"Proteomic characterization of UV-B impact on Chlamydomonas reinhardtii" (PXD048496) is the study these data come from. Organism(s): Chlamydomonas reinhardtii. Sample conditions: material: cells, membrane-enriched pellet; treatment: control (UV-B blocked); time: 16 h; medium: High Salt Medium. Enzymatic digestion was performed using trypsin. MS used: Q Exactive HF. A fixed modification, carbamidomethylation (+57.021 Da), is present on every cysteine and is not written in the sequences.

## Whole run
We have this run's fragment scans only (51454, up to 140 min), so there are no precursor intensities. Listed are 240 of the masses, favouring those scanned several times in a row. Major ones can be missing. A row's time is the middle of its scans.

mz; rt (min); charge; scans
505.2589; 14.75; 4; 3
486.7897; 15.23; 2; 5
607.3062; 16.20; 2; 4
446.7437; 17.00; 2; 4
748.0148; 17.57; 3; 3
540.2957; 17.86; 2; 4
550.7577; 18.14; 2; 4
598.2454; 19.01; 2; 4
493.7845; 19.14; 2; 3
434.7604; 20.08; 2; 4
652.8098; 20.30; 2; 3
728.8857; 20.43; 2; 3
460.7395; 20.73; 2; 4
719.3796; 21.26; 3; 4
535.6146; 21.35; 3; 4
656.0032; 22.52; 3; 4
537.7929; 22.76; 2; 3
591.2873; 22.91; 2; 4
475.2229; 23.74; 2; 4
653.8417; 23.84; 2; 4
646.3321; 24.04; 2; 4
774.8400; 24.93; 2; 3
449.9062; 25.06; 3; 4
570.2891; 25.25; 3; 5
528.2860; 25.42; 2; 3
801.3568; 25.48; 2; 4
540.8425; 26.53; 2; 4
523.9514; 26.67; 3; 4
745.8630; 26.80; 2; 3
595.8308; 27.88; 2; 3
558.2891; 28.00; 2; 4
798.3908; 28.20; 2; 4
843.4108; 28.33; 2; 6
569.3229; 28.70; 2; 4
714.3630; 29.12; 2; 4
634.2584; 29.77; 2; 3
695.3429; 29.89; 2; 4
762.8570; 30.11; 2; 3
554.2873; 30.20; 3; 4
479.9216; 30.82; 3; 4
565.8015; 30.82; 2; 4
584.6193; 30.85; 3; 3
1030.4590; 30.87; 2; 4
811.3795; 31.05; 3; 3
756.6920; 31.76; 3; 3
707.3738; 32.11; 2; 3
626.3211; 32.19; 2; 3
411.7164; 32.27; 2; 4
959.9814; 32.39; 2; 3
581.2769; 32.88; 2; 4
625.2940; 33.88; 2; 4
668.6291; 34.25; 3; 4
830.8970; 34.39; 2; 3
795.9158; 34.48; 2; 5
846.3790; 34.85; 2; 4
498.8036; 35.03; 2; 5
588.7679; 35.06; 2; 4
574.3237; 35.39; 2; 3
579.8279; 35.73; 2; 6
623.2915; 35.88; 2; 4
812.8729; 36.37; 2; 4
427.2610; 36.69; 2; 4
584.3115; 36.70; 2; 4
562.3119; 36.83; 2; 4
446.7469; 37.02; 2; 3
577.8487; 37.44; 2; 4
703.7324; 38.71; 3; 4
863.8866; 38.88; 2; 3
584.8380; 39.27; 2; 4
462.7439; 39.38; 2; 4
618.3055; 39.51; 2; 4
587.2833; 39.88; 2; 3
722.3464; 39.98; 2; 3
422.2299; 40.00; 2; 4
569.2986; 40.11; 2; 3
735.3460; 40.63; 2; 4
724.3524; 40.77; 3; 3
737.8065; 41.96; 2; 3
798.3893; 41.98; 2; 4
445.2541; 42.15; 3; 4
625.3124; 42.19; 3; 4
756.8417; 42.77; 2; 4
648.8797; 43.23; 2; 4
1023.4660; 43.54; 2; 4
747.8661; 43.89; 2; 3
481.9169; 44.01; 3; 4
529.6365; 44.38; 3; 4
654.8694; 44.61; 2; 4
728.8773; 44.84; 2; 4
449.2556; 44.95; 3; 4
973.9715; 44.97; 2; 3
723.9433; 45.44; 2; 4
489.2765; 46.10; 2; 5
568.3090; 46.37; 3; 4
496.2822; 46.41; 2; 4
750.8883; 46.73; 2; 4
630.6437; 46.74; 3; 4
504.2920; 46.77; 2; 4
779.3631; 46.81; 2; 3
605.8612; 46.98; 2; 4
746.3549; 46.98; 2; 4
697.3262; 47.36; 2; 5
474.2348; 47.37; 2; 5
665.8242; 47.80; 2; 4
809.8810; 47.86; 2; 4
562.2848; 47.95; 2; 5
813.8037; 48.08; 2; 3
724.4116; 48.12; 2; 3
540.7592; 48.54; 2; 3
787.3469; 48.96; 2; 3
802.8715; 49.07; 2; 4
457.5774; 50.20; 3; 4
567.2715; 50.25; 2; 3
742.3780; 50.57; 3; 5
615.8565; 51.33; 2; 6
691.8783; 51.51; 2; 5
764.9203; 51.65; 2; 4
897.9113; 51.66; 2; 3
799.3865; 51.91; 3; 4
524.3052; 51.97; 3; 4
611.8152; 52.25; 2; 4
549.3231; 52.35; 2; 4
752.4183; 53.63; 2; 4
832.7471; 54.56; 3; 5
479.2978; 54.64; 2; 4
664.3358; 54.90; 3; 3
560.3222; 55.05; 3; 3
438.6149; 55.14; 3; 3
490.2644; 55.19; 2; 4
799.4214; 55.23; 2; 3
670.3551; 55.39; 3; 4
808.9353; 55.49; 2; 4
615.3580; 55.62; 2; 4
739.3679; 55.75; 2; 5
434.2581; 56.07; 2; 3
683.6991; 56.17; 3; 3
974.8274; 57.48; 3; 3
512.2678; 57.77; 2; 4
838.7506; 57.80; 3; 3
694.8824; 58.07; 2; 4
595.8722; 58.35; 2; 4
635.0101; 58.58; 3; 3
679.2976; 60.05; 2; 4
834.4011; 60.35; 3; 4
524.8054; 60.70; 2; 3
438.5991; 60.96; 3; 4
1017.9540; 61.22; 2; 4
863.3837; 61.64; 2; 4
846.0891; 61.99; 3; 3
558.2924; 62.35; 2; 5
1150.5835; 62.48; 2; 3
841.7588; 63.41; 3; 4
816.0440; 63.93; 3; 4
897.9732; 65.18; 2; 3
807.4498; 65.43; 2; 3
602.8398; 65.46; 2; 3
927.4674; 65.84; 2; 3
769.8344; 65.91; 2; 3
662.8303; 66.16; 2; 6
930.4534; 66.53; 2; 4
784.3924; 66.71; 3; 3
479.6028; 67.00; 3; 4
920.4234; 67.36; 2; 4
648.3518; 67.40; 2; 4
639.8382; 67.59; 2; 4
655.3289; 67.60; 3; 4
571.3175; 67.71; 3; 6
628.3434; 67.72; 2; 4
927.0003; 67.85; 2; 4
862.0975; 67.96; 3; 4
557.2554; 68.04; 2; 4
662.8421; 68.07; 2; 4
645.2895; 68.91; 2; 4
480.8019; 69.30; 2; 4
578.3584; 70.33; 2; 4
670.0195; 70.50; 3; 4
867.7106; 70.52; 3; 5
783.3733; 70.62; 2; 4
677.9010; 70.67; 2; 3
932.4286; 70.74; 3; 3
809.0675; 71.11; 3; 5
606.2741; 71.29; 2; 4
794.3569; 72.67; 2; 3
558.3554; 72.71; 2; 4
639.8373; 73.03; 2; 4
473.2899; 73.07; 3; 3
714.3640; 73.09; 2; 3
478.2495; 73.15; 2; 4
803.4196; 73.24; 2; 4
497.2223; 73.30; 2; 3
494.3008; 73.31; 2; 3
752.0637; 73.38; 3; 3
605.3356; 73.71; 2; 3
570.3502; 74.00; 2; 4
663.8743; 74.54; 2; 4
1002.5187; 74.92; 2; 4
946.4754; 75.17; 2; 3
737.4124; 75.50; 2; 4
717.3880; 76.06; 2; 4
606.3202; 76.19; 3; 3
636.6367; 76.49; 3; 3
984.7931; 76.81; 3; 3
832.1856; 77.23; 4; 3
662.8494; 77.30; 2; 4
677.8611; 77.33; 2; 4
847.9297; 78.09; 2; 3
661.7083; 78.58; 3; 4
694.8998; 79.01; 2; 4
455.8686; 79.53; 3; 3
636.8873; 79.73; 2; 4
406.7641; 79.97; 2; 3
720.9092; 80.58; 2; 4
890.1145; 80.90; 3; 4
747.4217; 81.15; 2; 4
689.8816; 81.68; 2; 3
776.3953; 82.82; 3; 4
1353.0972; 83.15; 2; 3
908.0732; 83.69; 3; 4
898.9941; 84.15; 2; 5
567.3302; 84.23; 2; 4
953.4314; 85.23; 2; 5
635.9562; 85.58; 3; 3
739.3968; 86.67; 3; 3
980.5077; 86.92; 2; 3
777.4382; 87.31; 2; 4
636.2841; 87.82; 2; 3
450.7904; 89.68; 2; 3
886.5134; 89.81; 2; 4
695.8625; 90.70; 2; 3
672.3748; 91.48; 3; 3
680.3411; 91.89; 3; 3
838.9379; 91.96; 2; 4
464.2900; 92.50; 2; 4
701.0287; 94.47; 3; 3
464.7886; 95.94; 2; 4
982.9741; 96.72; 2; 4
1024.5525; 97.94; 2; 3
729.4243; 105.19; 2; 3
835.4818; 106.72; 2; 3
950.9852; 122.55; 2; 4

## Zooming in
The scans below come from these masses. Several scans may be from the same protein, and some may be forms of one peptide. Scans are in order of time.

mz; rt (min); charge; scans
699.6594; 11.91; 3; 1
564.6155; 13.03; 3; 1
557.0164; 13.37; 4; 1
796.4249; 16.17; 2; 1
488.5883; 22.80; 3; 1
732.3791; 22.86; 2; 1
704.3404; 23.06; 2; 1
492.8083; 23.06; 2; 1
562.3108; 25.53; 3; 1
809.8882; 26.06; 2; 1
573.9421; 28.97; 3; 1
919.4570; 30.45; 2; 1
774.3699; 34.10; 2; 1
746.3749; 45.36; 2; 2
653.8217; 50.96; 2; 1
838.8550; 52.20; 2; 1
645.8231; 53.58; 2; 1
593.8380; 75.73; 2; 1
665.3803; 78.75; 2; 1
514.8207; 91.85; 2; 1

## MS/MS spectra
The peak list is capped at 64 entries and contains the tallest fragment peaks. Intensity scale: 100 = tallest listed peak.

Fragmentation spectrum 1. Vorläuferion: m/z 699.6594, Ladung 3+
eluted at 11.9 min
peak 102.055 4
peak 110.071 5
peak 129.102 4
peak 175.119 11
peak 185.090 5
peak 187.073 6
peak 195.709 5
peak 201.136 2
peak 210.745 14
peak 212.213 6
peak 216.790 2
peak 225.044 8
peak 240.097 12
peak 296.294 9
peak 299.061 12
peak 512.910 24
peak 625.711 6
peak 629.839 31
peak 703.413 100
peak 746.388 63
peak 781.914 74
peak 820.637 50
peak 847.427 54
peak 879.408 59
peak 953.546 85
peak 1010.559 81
Candidate: M[+15.9949]EEEASEQHGHITSVAVAR
Reliability: probable, 90%
Alternative assignments: none in contention
Source protein: Uncharacterized protein (CHLRE_08g364450v5, A8J3X9)
Explained peaks: 102.055 Imm-E, 110.071 Imm-H, 175.119 y1+, 629.839 y12-NH3++, 703.413 y7+, 746.388 y14++, 781.914 y15++, 953.546 y9+, 1010.559 y10+

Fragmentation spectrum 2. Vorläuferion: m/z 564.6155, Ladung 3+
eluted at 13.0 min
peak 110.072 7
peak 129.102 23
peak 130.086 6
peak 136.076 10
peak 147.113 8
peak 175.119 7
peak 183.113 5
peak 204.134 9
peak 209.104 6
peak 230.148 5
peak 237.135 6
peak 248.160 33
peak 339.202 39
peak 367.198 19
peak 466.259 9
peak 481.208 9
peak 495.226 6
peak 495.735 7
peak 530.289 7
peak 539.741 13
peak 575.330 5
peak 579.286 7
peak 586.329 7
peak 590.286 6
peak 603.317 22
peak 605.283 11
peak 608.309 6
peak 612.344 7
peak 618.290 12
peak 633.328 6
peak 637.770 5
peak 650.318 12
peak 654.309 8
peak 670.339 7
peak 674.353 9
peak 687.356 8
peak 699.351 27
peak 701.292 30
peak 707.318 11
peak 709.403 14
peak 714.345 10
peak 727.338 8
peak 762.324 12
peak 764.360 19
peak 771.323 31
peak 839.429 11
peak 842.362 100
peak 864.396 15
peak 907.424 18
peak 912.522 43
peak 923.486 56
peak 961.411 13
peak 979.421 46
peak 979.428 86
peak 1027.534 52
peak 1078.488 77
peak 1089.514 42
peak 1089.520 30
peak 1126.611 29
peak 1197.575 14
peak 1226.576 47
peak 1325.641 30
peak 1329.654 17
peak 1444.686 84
Candidate: [-17.0265]-QVGVVHATRPGEDDTK
Reliability: probable, 90%
Alternative assignments: none in contention
Source protein: Histone deacetylase complex subunit SAP18 (CHLRE_09g404400v5, A0A2K3DCK4)
Explained peaks: 110.072 Imm-H, 129.102 y1-H2O+, 130.086 y1-NH3+, 147.113 y1+, 183.113 a2+, 230.148 y2-H2O+, 248.160 y2+, 339.202 a4+, 367.198 b4+, 605.283 y11-NH3++, 764.360 b15-H2O++, 1089.514 y10+, 1226.576 y11+, 1325.641 y12+, 1329.654 b13+, 1444.686 b14+

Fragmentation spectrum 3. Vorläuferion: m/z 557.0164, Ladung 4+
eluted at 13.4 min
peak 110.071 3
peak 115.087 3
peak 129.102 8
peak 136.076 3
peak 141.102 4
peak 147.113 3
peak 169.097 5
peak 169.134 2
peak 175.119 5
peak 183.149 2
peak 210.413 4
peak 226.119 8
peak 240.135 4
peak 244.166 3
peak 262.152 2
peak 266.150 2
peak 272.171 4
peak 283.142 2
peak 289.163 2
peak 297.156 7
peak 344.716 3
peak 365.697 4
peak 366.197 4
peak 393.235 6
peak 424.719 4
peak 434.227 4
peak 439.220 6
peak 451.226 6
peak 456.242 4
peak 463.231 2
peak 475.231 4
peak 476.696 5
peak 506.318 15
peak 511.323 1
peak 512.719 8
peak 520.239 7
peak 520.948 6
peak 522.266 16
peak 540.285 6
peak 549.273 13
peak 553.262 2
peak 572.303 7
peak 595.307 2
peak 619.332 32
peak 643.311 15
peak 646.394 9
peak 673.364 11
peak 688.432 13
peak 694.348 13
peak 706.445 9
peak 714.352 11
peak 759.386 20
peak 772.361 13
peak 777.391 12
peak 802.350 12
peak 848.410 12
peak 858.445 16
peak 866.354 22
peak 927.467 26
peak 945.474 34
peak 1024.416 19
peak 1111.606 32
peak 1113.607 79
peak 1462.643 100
Candidate: AAPQPQAVPGFHHDEPAGEGGR
Reliability: probable, 90%
Alternative assignments: none in contention
Source protein: USP domain-containing protein (CHLRE_12g508250v5, A0A2K3D2Q9)
Explained peaks: 110.071 Imm-H, 115.087 a2+, 175.119 y1+, 226.119 PAG internal, 240.135 b3+, 289.163 y3+, 297.156 APQ internal, 475.231 y5+, 512.719 y10++, 522.266 PQPQA internal, 643.311 y7+, 772.361 y8+, 1462.643 y14+
Likely also present: RHVLISVDDSPASM[+15.9949]K (3+, m/z 557.62): 147.113 y1+, 393.235 b3+, 506.318 b4+, 549.273 y5+, 866.354 y8+

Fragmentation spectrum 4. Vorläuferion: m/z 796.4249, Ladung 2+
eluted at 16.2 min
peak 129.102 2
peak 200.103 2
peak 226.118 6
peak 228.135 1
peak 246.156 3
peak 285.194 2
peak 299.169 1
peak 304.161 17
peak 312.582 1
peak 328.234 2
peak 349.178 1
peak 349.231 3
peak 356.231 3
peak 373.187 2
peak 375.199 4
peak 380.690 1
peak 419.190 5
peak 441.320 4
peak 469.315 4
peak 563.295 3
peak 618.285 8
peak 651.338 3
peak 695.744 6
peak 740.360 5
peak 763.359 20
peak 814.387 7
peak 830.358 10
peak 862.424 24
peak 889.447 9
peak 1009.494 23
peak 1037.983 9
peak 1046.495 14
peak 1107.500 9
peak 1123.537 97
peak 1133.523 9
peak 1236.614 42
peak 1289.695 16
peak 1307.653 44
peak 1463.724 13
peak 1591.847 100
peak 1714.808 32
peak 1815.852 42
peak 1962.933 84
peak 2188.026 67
Candidate: KGVAINFVTKDDER
Reliability: secure, 99%
Alternative assignments: none in contention
Source protein: RNA helicase (CHLRE_06g298650v5, A0A2K3DQS2)
Explained peaks: 228.135 GVA internal, 285.194 b3+, 299.169 AIN internal, 304.161 y2+, 328.234 a4+, 356.231 b4+, 375.199 INF internal, 419.190 y3+, 441.320 a5+, 469.315 b5+, 763.359 y6+, 862.424 y7+, 1009.494 y8+, 1123.537 y9+, 1236.614 y10+, 1307.653 y11+, 1463.724 y13+, 1591.847 parent+

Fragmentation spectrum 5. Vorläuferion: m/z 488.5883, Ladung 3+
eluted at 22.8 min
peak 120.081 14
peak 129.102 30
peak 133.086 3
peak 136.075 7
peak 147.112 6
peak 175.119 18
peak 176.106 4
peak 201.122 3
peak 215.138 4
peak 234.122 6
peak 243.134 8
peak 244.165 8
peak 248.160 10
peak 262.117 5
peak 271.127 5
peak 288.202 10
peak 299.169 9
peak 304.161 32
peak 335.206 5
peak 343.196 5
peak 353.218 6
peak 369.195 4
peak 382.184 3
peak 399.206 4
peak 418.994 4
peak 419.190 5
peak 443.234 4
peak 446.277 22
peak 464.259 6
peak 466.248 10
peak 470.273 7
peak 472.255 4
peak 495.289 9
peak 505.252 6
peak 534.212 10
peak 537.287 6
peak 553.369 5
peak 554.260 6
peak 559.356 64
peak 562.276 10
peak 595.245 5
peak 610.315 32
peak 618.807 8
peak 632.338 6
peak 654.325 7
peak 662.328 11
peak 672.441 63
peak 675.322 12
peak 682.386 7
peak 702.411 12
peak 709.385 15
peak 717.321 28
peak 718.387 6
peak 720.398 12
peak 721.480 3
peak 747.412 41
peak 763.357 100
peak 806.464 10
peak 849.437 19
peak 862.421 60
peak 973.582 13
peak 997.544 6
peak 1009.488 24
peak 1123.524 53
Relative to scan 4, this peptide measures about 128.09 Da lighter. The peaks in common include that scan's y2+, y3+, y6+, y7+, y8+ and y9+.
Candidate: GVAINFVTKDDER
Reliability: secure, 99%
Alternative assignments: none in contention
Source protein: RNA helicase (CHLRE_06g298650v5, A0A2K3DQS2)
Explained peaks: 120.081 Imm-F, 129.102 a2+, 175.119 y1+, 201.122 VT internal, 234.122 NF-CO internal, 262.117 NF internal, 299.169 AIN internal, 304.161 y2+, 382.184 y6++, 419.190 y3+, 505.252 y8++, 534.212 y4+, 562.276 y9++, 618.807 y10++, 654.325 y11++, 763.357 y6+, 862.421 y7+, 1009.488 y8+, 1123.524 y9+

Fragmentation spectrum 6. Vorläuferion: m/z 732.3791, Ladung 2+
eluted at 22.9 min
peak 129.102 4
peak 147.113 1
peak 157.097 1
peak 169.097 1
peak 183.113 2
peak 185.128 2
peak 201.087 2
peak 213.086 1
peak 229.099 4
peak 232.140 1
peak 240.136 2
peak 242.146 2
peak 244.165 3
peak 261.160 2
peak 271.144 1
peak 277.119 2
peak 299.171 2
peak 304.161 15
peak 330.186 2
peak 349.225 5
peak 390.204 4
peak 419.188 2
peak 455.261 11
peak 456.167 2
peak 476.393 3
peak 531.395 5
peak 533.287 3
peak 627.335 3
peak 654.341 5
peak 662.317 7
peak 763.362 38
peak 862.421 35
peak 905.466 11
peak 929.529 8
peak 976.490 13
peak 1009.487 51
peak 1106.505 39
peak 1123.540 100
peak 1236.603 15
Same neutral mass as scan 5, in a different charge state and at about the same time. Shared peaks include scan 5's y2+, y3+, y6+, y7+, y8+ and y9+.
Candidate: GVAINFVTKDDER
Reliability: secure, 99%
Alternative assignments: none in contention
Source protein: RNA helicase (CHLRE_06g298650v5, A0A2K3DQS2)
Explained peaks: 129.102 a2+, 157.097 b2+, 185.128 AI internal, 299.171 AIN internal, 304.161 y2+, 419.188 y3+, 455.261 b5+, 654.341 y11++, 662.317 y5+, 763.362 y6+, 862.421 y7+, 1009.487 y8+, 1106.505 y9-NH3+, 1123.540 y9+, 1236.603 y10+

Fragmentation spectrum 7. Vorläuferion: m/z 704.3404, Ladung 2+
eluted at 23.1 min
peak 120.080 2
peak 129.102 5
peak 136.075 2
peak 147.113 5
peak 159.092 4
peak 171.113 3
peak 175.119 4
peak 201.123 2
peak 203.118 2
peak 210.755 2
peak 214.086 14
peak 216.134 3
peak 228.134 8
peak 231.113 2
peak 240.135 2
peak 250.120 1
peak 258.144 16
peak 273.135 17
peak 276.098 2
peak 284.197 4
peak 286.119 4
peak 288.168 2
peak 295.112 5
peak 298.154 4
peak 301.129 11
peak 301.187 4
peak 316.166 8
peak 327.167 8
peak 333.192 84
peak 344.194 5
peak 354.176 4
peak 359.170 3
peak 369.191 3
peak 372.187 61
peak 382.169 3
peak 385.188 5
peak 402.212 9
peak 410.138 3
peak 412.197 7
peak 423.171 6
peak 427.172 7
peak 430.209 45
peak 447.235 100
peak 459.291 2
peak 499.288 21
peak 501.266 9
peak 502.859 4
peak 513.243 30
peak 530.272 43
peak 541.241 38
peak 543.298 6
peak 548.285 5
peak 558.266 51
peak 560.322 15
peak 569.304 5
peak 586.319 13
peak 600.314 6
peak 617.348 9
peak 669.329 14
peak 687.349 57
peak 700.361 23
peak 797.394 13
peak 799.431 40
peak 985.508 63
Candidate: FM[+15.9949]QWVNSPTGPK
Reliability: secure, 99%
Alternative assignments: none in contention
Source protein: Mitochondrial pyruvate carrier (CHLRE_02g113100v5, A8I311)
Explained peaks: 120.080 Imm-F, 129.102 y1-H2O+, 147.113 y1+, 159.092 Imm-W, 231.113 b2-CH4SO+, 295.112 b2+, 301.187 y3+, 359.170 b3-CH4SO+, 423.171 b3+, 499.288 y5+, 548.285 y10-H2O++, 586.319 y6+, 700.361 y7+, 799.431 y8+, 985.508 y9+

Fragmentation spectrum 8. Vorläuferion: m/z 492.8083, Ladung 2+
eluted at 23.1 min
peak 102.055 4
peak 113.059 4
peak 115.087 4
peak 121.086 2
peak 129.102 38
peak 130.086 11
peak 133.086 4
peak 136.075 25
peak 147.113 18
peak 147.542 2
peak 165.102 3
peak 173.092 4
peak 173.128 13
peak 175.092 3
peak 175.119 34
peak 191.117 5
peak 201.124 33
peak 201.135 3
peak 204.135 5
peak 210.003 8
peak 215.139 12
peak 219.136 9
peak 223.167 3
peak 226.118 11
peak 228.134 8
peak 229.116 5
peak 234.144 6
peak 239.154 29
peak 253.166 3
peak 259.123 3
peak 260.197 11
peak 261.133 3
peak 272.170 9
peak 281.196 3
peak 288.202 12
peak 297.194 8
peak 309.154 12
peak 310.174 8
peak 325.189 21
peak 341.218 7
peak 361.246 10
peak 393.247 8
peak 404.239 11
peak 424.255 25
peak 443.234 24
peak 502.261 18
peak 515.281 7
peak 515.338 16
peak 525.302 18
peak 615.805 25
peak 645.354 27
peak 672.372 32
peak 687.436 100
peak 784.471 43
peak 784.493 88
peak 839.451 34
Candidate: ISPGAVVTIK
Reliability: secure, 99%
Alternative assignments: none in contention
Source protein: Uncharacterized protein (CHLRE_06g260250v5, A8HXK4)
Explained peaks: 129.102 y1-H2O+, 130.086 y1-NH3+, 147.113 y1+, 173.128 a2+, 201.124 b2+, 226.118 PGA internal, 228.134 GAV internal, 260.197 y2+, 325.189 PGAV internal, 361.246 y3+, 424.255 PGAVV internal, 525.302 b6+, 687.436 y7+, 784.493 y8+

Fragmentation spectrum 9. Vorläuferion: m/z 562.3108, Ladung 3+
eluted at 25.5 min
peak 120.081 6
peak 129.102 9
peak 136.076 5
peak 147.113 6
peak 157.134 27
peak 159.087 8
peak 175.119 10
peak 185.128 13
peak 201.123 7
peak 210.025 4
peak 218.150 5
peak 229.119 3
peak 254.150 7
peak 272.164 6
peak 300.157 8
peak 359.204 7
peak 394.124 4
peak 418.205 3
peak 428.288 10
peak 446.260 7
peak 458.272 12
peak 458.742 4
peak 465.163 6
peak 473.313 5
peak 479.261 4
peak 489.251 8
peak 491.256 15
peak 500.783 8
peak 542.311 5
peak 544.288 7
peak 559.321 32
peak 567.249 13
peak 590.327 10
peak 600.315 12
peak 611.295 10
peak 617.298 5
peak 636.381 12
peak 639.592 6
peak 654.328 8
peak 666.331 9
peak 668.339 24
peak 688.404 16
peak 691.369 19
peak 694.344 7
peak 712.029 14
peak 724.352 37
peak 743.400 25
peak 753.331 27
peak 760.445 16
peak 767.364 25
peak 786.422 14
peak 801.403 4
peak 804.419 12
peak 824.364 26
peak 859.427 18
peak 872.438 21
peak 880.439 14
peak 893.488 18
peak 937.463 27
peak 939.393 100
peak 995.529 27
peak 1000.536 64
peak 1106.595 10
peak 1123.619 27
Candidate: ALSALEVKEGEEPLAK as its M+1 isotope
Reliability: secure, 99%
Alternative assignments: none in contention
Source protein: USP domain-containing protein (CHLRE_12g508250v5, A0A2K3D2Q9)
Explained peaks: 129.102 y1-H2O+, 147.113 y1+, 157.134 a2+, 185.128 b2+, 201.123 y2-NH3+, 218.150 y2+, 254.150 b3-H2O+, 272.164 b3+, 428.288 y4+, 668.339 b13-H2O++, 743.400 y7+, 872.438 y8+, 1000.536 y9+

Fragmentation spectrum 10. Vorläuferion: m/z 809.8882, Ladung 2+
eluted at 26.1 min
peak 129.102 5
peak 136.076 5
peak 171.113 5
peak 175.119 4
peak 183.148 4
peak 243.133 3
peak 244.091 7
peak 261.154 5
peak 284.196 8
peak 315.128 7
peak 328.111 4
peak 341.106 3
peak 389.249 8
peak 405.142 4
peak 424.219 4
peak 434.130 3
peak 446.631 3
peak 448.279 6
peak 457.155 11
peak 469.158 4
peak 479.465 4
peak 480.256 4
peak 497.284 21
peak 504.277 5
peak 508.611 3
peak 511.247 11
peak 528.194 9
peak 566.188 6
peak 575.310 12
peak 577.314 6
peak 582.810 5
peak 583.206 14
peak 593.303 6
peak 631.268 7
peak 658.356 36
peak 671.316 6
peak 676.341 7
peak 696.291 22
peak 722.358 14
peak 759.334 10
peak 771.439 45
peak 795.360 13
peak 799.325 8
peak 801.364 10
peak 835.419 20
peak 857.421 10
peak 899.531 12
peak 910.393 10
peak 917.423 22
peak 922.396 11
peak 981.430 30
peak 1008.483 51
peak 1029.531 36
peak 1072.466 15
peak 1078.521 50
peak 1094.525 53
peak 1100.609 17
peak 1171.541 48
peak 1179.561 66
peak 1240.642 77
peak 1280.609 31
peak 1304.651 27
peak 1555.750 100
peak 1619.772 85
Candidate: NEAPILADSDM[+15.9949]SAIR
Reliability: secure, 99%
Alternative assignments: none in contention
Source protein: Pyruvate kinase (CHLRE_02g147900v5, A0A2K3E3L1)
Explained peaks: 175.119 y1+, 244.091 b2+, 315.128 b3+, 593.303 y5+, 795.360 y7+, 801.364 parent-NH3++, 910.393 y8+, 981.430 y9+, 1008.483 b10-H2O+, 1094.525 y10+, 1304.651 y12+

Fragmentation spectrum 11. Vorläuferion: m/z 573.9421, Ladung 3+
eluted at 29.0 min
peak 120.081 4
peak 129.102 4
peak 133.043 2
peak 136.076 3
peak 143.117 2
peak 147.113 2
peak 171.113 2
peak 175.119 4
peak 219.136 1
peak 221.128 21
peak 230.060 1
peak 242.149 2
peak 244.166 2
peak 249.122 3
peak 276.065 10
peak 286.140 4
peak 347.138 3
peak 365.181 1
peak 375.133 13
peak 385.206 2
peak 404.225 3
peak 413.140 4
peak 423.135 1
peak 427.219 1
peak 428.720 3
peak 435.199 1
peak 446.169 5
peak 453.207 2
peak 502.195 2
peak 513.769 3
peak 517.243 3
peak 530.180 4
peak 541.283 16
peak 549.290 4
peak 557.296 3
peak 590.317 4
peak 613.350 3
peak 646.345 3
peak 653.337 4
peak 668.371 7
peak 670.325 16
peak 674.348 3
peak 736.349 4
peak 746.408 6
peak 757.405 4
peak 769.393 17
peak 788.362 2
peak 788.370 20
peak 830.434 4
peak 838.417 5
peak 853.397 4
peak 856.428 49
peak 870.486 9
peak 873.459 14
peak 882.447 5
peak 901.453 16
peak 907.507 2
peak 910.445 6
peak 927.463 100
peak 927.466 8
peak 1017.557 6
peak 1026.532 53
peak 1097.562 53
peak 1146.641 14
Candidate: TFCDVAVASVEHTQR
Reliability: secure, 99%
Alternative assignments: none in contention
Source protein: Coatomer subunit delta (CHLRE_02g089100v5, A8I901)
Explained peaks: 120.081 Imm-F, 133.043 Imm-C(cam), 143.117 VA-CO internal, 171.113 VA internal, 175.119 y1+, 221.128 a2+, 242.149 AVA internal, 249.122 b2+, 276.065 CD internal, 286.140 DVA internal, 375.133 CDV internal, 385.206 y6++, 404.225 y3+, 423.135 FCD internal, 428.720 y7++, 446.169 CDVA internal, 453.207 SVEH internal, 513.769 y9++, 541.283 y4+, 549.290 y10++, 590.317 y11-NH3++, 670.325 y5+, 736.349 y13++, 769.393 y6+, 838.417 y7-H2O+, 856.428 y7+, 910.445 y8-NH3+, 927.463 y8+, 1026.532 y9+, 1097.562 y10+

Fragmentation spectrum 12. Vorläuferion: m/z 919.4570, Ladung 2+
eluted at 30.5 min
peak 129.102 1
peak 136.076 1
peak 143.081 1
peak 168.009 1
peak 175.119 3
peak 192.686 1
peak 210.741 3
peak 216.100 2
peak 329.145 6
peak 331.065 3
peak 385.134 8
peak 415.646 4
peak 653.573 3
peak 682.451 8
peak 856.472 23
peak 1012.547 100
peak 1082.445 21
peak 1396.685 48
Candidate: AAADLPDGDPSGGLAGVAQR
Reliability: probable, 90%
Alternative assignments: none in contention
Source protein: Pentacotripeptide-repeat region of PRORP domain-containing protein (CHLRE_09g412150v5, A0A2K3DFQ8)
Explained peaks: 143.081 b2+, 175.119 y1+, 329.145 b4+, 385.134 PDGD internal, 1012.547 y11+, 1396.685 y15+

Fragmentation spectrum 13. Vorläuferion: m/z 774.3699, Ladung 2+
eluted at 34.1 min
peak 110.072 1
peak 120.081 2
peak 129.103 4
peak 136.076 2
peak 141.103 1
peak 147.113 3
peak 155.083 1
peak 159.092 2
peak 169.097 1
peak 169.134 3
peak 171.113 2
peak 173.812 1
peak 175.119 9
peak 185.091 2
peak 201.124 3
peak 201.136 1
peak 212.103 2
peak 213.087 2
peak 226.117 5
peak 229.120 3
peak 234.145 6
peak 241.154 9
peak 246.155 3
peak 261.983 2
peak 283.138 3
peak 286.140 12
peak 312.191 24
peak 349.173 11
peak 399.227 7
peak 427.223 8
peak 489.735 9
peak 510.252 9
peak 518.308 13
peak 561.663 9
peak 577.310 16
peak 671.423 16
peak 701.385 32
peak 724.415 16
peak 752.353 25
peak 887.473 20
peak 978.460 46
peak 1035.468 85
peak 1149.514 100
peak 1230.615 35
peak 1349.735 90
Candidate: GDIINGPEFTEEAR
Reliability: secure, 99%
Alternative assignments: none in contention
Source protein: Phospho-2-dehydro-3-deoxyheptonate aldolase (CHLRE_17g726750v5, A8J6Q7)
Explained peaks: 120.081 Imm-F, 155.083 GP internal, 175.119 y1+, 201.124 DI-CO internal, 229.120 DI internal, 246.155 y2+, 286.140 b3+, 399.227 b4+, 489.735 y8++, 752.353 y6+, 978.460 y8+, 1035.468 y9+, 1149.514 y10+

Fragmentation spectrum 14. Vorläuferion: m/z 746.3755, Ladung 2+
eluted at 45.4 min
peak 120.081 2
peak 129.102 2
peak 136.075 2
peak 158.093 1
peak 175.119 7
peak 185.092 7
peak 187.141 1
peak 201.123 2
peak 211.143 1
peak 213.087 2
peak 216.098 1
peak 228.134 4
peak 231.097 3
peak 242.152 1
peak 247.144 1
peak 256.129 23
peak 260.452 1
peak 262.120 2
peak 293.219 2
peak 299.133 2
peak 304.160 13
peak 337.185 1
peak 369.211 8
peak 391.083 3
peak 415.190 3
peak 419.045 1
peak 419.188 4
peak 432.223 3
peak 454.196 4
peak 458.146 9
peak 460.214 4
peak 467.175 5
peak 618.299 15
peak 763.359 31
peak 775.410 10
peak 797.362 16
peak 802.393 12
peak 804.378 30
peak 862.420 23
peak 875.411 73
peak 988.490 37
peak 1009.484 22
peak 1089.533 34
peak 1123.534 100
Compared with scan 6, the neutral mass is about 27.99 Da heavier. The peaks in common include that scan's y2+, y3+, y6+, y7+, y8+ and y9+. Shifted by that mass: scan 6's b2+ to 185.092.
Candidate: [+27.9949]-GVAINFVTKDDER
Reliability: probable, 85%
Alternative assignments: none in contention
Source protein: RNA helicase (CHLRE_06g298650v5, A0A2K3DQS2)
Explained peaks: 120.081 Imm-F, 158.093 y1-NH3+, 175.119 y1+, 185.092 b2+, 201.123 VT internal, 228.134 a3+, 247.144 FV internal, 256.129 b3+, 262.120 NF internal, 304.160 y2+, 369.211 b4+, 419.188 y3+, 763.359 y6+, 862.420 y7+, 1009.484 y8+, 1123.534 y9+

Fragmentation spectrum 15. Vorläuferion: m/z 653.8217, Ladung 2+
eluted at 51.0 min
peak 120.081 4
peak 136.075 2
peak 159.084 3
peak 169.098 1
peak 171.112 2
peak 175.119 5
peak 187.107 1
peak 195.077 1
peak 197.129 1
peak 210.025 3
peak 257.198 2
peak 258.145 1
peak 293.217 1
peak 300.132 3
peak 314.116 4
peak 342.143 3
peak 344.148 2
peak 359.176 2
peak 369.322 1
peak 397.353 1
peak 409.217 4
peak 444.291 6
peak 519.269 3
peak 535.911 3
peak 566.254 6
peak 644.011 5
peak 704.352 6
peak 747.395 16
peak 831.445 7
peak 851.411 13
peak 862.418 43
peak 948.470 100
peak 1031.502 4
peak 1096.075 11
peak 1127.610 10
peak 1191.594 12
Candidate: NPFPFGQCLAR
Reliability: secure, 99%
Alternative assignments: none in contention
Source protein: Pherophorin domain-containing protein (CHLRE_03g192201v5, A0A2K3DYD2)
Explained peaks: 120.081 Imm-F, 175.119 y1+, 195.077 b2-NH3+, 342.143 b3-NH3+, 359.176 b3+, 519.269 y4+, 704.352 y6+, 851.411 y7+, 948.470 y8+

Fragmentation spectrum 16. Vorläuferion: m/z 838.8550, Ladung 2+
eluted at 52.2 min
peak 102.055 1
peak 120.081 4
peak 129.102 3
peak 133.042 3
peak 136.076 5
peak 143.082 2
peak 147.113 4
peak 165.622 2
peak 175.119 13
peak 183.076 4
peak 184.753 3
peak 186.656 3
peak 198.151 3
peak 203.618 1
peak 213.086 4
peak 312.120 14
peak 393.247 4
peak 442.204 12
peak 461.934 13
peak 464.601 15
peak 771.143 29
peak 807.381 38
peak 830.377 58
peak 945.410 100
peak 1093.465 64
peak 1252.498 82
Candidate: [-17.0265]-QAELCFDNQSYYR
Reliability: secure, 99%
Alternative assignments: none in contention
Source protein: Pyruvate kinase (CHLRE_02g147900v5, A0A2K3E3L1)
Explained peaks: 102.055 Imm-E, 120.081 Imm-F, 133.042 Imm-C(cam), 136.076 Imm-Y, 175.119 y1+, 183.076 b2+, 312.120 b3+, 830.377 y6+, 945.410 y7+, 1252.498 y9+

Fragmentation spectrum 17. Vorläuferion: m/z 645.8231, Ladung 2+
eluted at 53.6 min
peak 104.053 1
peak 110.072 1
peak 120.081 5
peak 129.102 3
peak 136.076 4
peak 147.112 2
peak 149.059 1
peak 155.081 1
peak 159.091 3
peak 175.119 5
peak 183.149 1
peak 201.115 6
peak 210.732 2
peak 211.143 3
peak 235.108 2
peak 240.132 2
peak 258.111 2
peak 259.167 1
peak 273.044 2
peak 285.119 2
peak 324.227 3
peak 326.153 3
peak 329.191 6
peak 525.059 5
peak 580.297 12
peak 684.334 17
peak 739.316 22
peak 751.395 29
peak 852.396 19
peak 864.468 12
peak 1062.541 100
Candidate: MPPLIFAGECR
Reliability: secure, 98%
Alternative assignments: none in contention
Source protein: Phospho-2-dehydro-3-deoxyheptonate aldolase (CHLRE_17g726750v5, A8J6Q7)
Explained peaks: 104.053 Imm-M, 120.081 Imm-F, 175.119 y1+, 183.149 PL-CO internal, 211.143 PL internal, 324.227 PLI internal, 326.153 b3+, 580.297 y10++, 739.316 y6+, 852.396 y7+, 1062.541 y9+

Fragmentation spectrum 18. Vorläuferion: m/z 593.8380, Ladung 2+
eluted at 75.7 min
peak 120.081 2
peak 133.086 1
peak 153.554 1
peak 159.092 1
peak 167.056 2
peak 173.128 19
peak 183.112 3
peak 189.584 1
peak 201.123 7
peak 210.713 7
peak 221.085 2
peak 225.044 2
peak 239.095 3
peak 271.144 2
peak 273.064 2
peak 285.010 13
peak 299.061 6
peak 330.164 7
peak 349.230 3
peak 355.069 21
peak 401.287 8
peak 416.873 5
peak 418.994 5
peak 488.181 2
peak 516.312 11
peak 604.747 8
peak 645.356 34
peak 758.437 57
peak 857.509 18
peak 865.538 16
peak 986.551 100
Candidate: TVEVLEDLLR
Reliability: secure, 99%
Alternative assignments: none in contention
Source protein: Pyruvate kinase (CHLRE_02g147900v5, A0A2K3E3L1)
Explained peaks: 173.128 a2+, 183.112 b2-H2O+, 201.123 b2+, 330.164 b3+, 401.287 y3+, 516.312 y4+, 645.356 y5+, 758.437 y6+, 857.509 y7+, 986.551 y8+

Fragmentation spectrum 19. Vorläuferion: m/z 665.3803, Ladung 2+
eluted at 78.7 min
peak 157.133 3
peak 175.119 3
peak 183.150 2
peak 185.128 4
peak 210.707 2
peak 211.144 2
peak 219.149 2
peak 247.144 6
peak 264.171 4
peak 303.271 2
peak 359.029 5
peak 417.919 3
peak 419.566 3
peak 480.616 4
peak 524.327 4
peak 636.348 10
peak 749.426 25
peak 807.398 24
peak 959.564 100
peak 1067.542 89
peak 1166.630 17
Candidate: ALADPILNFSLR
Reliability: probable, 90%
Alternative assignments: none in contention
Source protein: Uncharacterized protein (CHLRE_06g260250v5, A8HXK4)
Explained peaks: 157.133 a2+, 175.119 y1+, 183.150 PI-CO internal, 185.128 b2+, 211.144 PI internal, 636.348 y5+, 749.426 y6+, 959.564 y8+

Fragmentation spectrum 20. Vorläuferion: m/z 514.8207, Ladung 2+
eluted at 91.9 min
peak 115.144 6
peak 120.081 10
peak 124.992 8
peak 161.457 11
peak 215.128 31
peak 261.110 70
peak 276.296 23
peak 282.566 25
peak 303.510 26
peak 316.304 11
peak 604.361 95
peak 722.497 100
Candidate: [+42.0106]-VVLAASIVSK
Reliability: uncertain, 60%
Alternative assignments: none in contention
Source protein: Coatomer subunit delta (CHLRE_02g089100v5, A8I901), if the peptide is right
Explained peaks: 604.361 y6+

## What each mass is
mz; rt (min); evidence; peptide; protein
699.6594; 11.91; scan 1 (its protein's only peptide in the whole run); M[+15.9949]EEEASEQHGHITSVAVAR; Uncharacterized protein (A8J3X9) (rests on one peptide)
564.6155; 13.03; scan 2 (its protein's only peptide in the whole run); [-17.0265]-QVGVVHATRPGEDDTK; Histone deacetylase complex subunit SAP18 (A0A2K3DCK4) (rests on one peptide)
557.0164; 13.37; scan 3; AAPQPQAVPGFHHDEPAGEGGR; USP domain-containing protein (A0A2K3D2Q9)
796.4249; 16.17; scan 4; KGVAINFVTKDDER; RNA helicase (A0A2K3DQS2)
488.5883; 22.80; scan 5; GVAINFVTKDDER; RNA helicase (A0A2K3DQS2)
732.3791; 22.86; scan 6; GVAINFVTKDDER; RNA helicase (A0A2K3DQS2)
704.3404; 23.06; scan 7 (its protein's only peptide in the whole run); FM[+15.9949]QWVNSPTGPK; Mitochondrial pyruvate carrier (A8I311) (rests on one peptide)
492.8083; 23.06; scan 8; ISPGAVVTIK; Uncharacterized protein (A8HXK4)
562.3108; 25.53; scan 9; ALSALEVKEGEEPLAK as its M+1 isotope; USP domain-containing protein (A0A2K3D2Q9)
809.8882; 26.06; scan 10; NEAPILADSDM[+15.9949]SAIR; Pyruvate kinase (A0A2K3E3L1)
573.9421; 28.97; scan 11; TFCDVAVASVEHTQR; Coatomer subunit delta (A8I901)
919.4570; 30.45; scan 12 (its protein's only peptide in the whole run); AAADLPDGDPSGGLAGVAQR; Pentacotripeptide-repeat region of PRORP domain-containing protein (A0A2K3DFQ8) (rests on one peptide)
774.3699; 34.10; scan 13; GDIINGPEFTEEAR; Phospho-2-dehydro-3-deoxyheptonate aldolase (A8J6Q7)
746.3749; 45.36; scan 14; [+27.9949]-GVAINFVTKDDER; RNA helicase (A0A2K3DQS2)
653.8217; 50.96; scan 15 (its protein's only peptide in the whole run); NPFPFGQCLAR; Pherophorin domain-containing protein (A0A2K3DYD2) (rests on one peptide)
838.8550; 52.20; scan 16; [-17.0265]-QAELCFDNQSYYR; Pyruvate kinase (A0A2K3E3L1)
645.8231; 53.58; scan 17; MPPLIFAGECR; Phospho-2-dehydro-3-deoxyheptonate aldolase (A8J6Q7)
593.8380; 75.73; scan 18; TVEVLEDLLR; Pyruvate kinase (A0A2K3E3L1)
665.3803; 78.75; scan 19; ALADPILNFSLR; Uncharacterized protein (A8HXK4)
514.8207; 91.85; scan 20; [+42.0106]-VVLAASIVSK (uncertain); Coatomer subunit delta (A8I901), if the peptide is right

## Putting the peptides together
- Scans 3 and 9: 2 peptides of USP domain-containing protein (CHLRE_12g508250v5, A0A2K3D2Q9). These scans cover residues 428-443 and 1688-1709 of its 2580 residues.
- Scans 4, 5, 6 and 14: 2 peptides of RNA helicase (CHLRE_06g298650v5, A0A2K3DQS2). These scans cover residues 427-440 of its 464 residues.
- Scans 8 and 19: 2 peptides of Uncharacterized protein (CHLRE_06g260250v5, A8HXK4). These scans cover residues 133-144 and 320-329 of its 334 residues.
- Scans 10, 16 and 18: 3 peptides of Pyruvate kinase (CHLRE_02g147900v5, A0A2K3E3L1). These scans cover residues 42-51, 200-214 and 369-381 of its 606 residues.
- Scans 13 and 17: 2 peptides of Phospho-2-dehydro-3-deoxyheptonate aldolase (CHLRE_17g726750v5, A8J6Q7). These scans cover residues 84-94 and 181-194 of its 502 residues.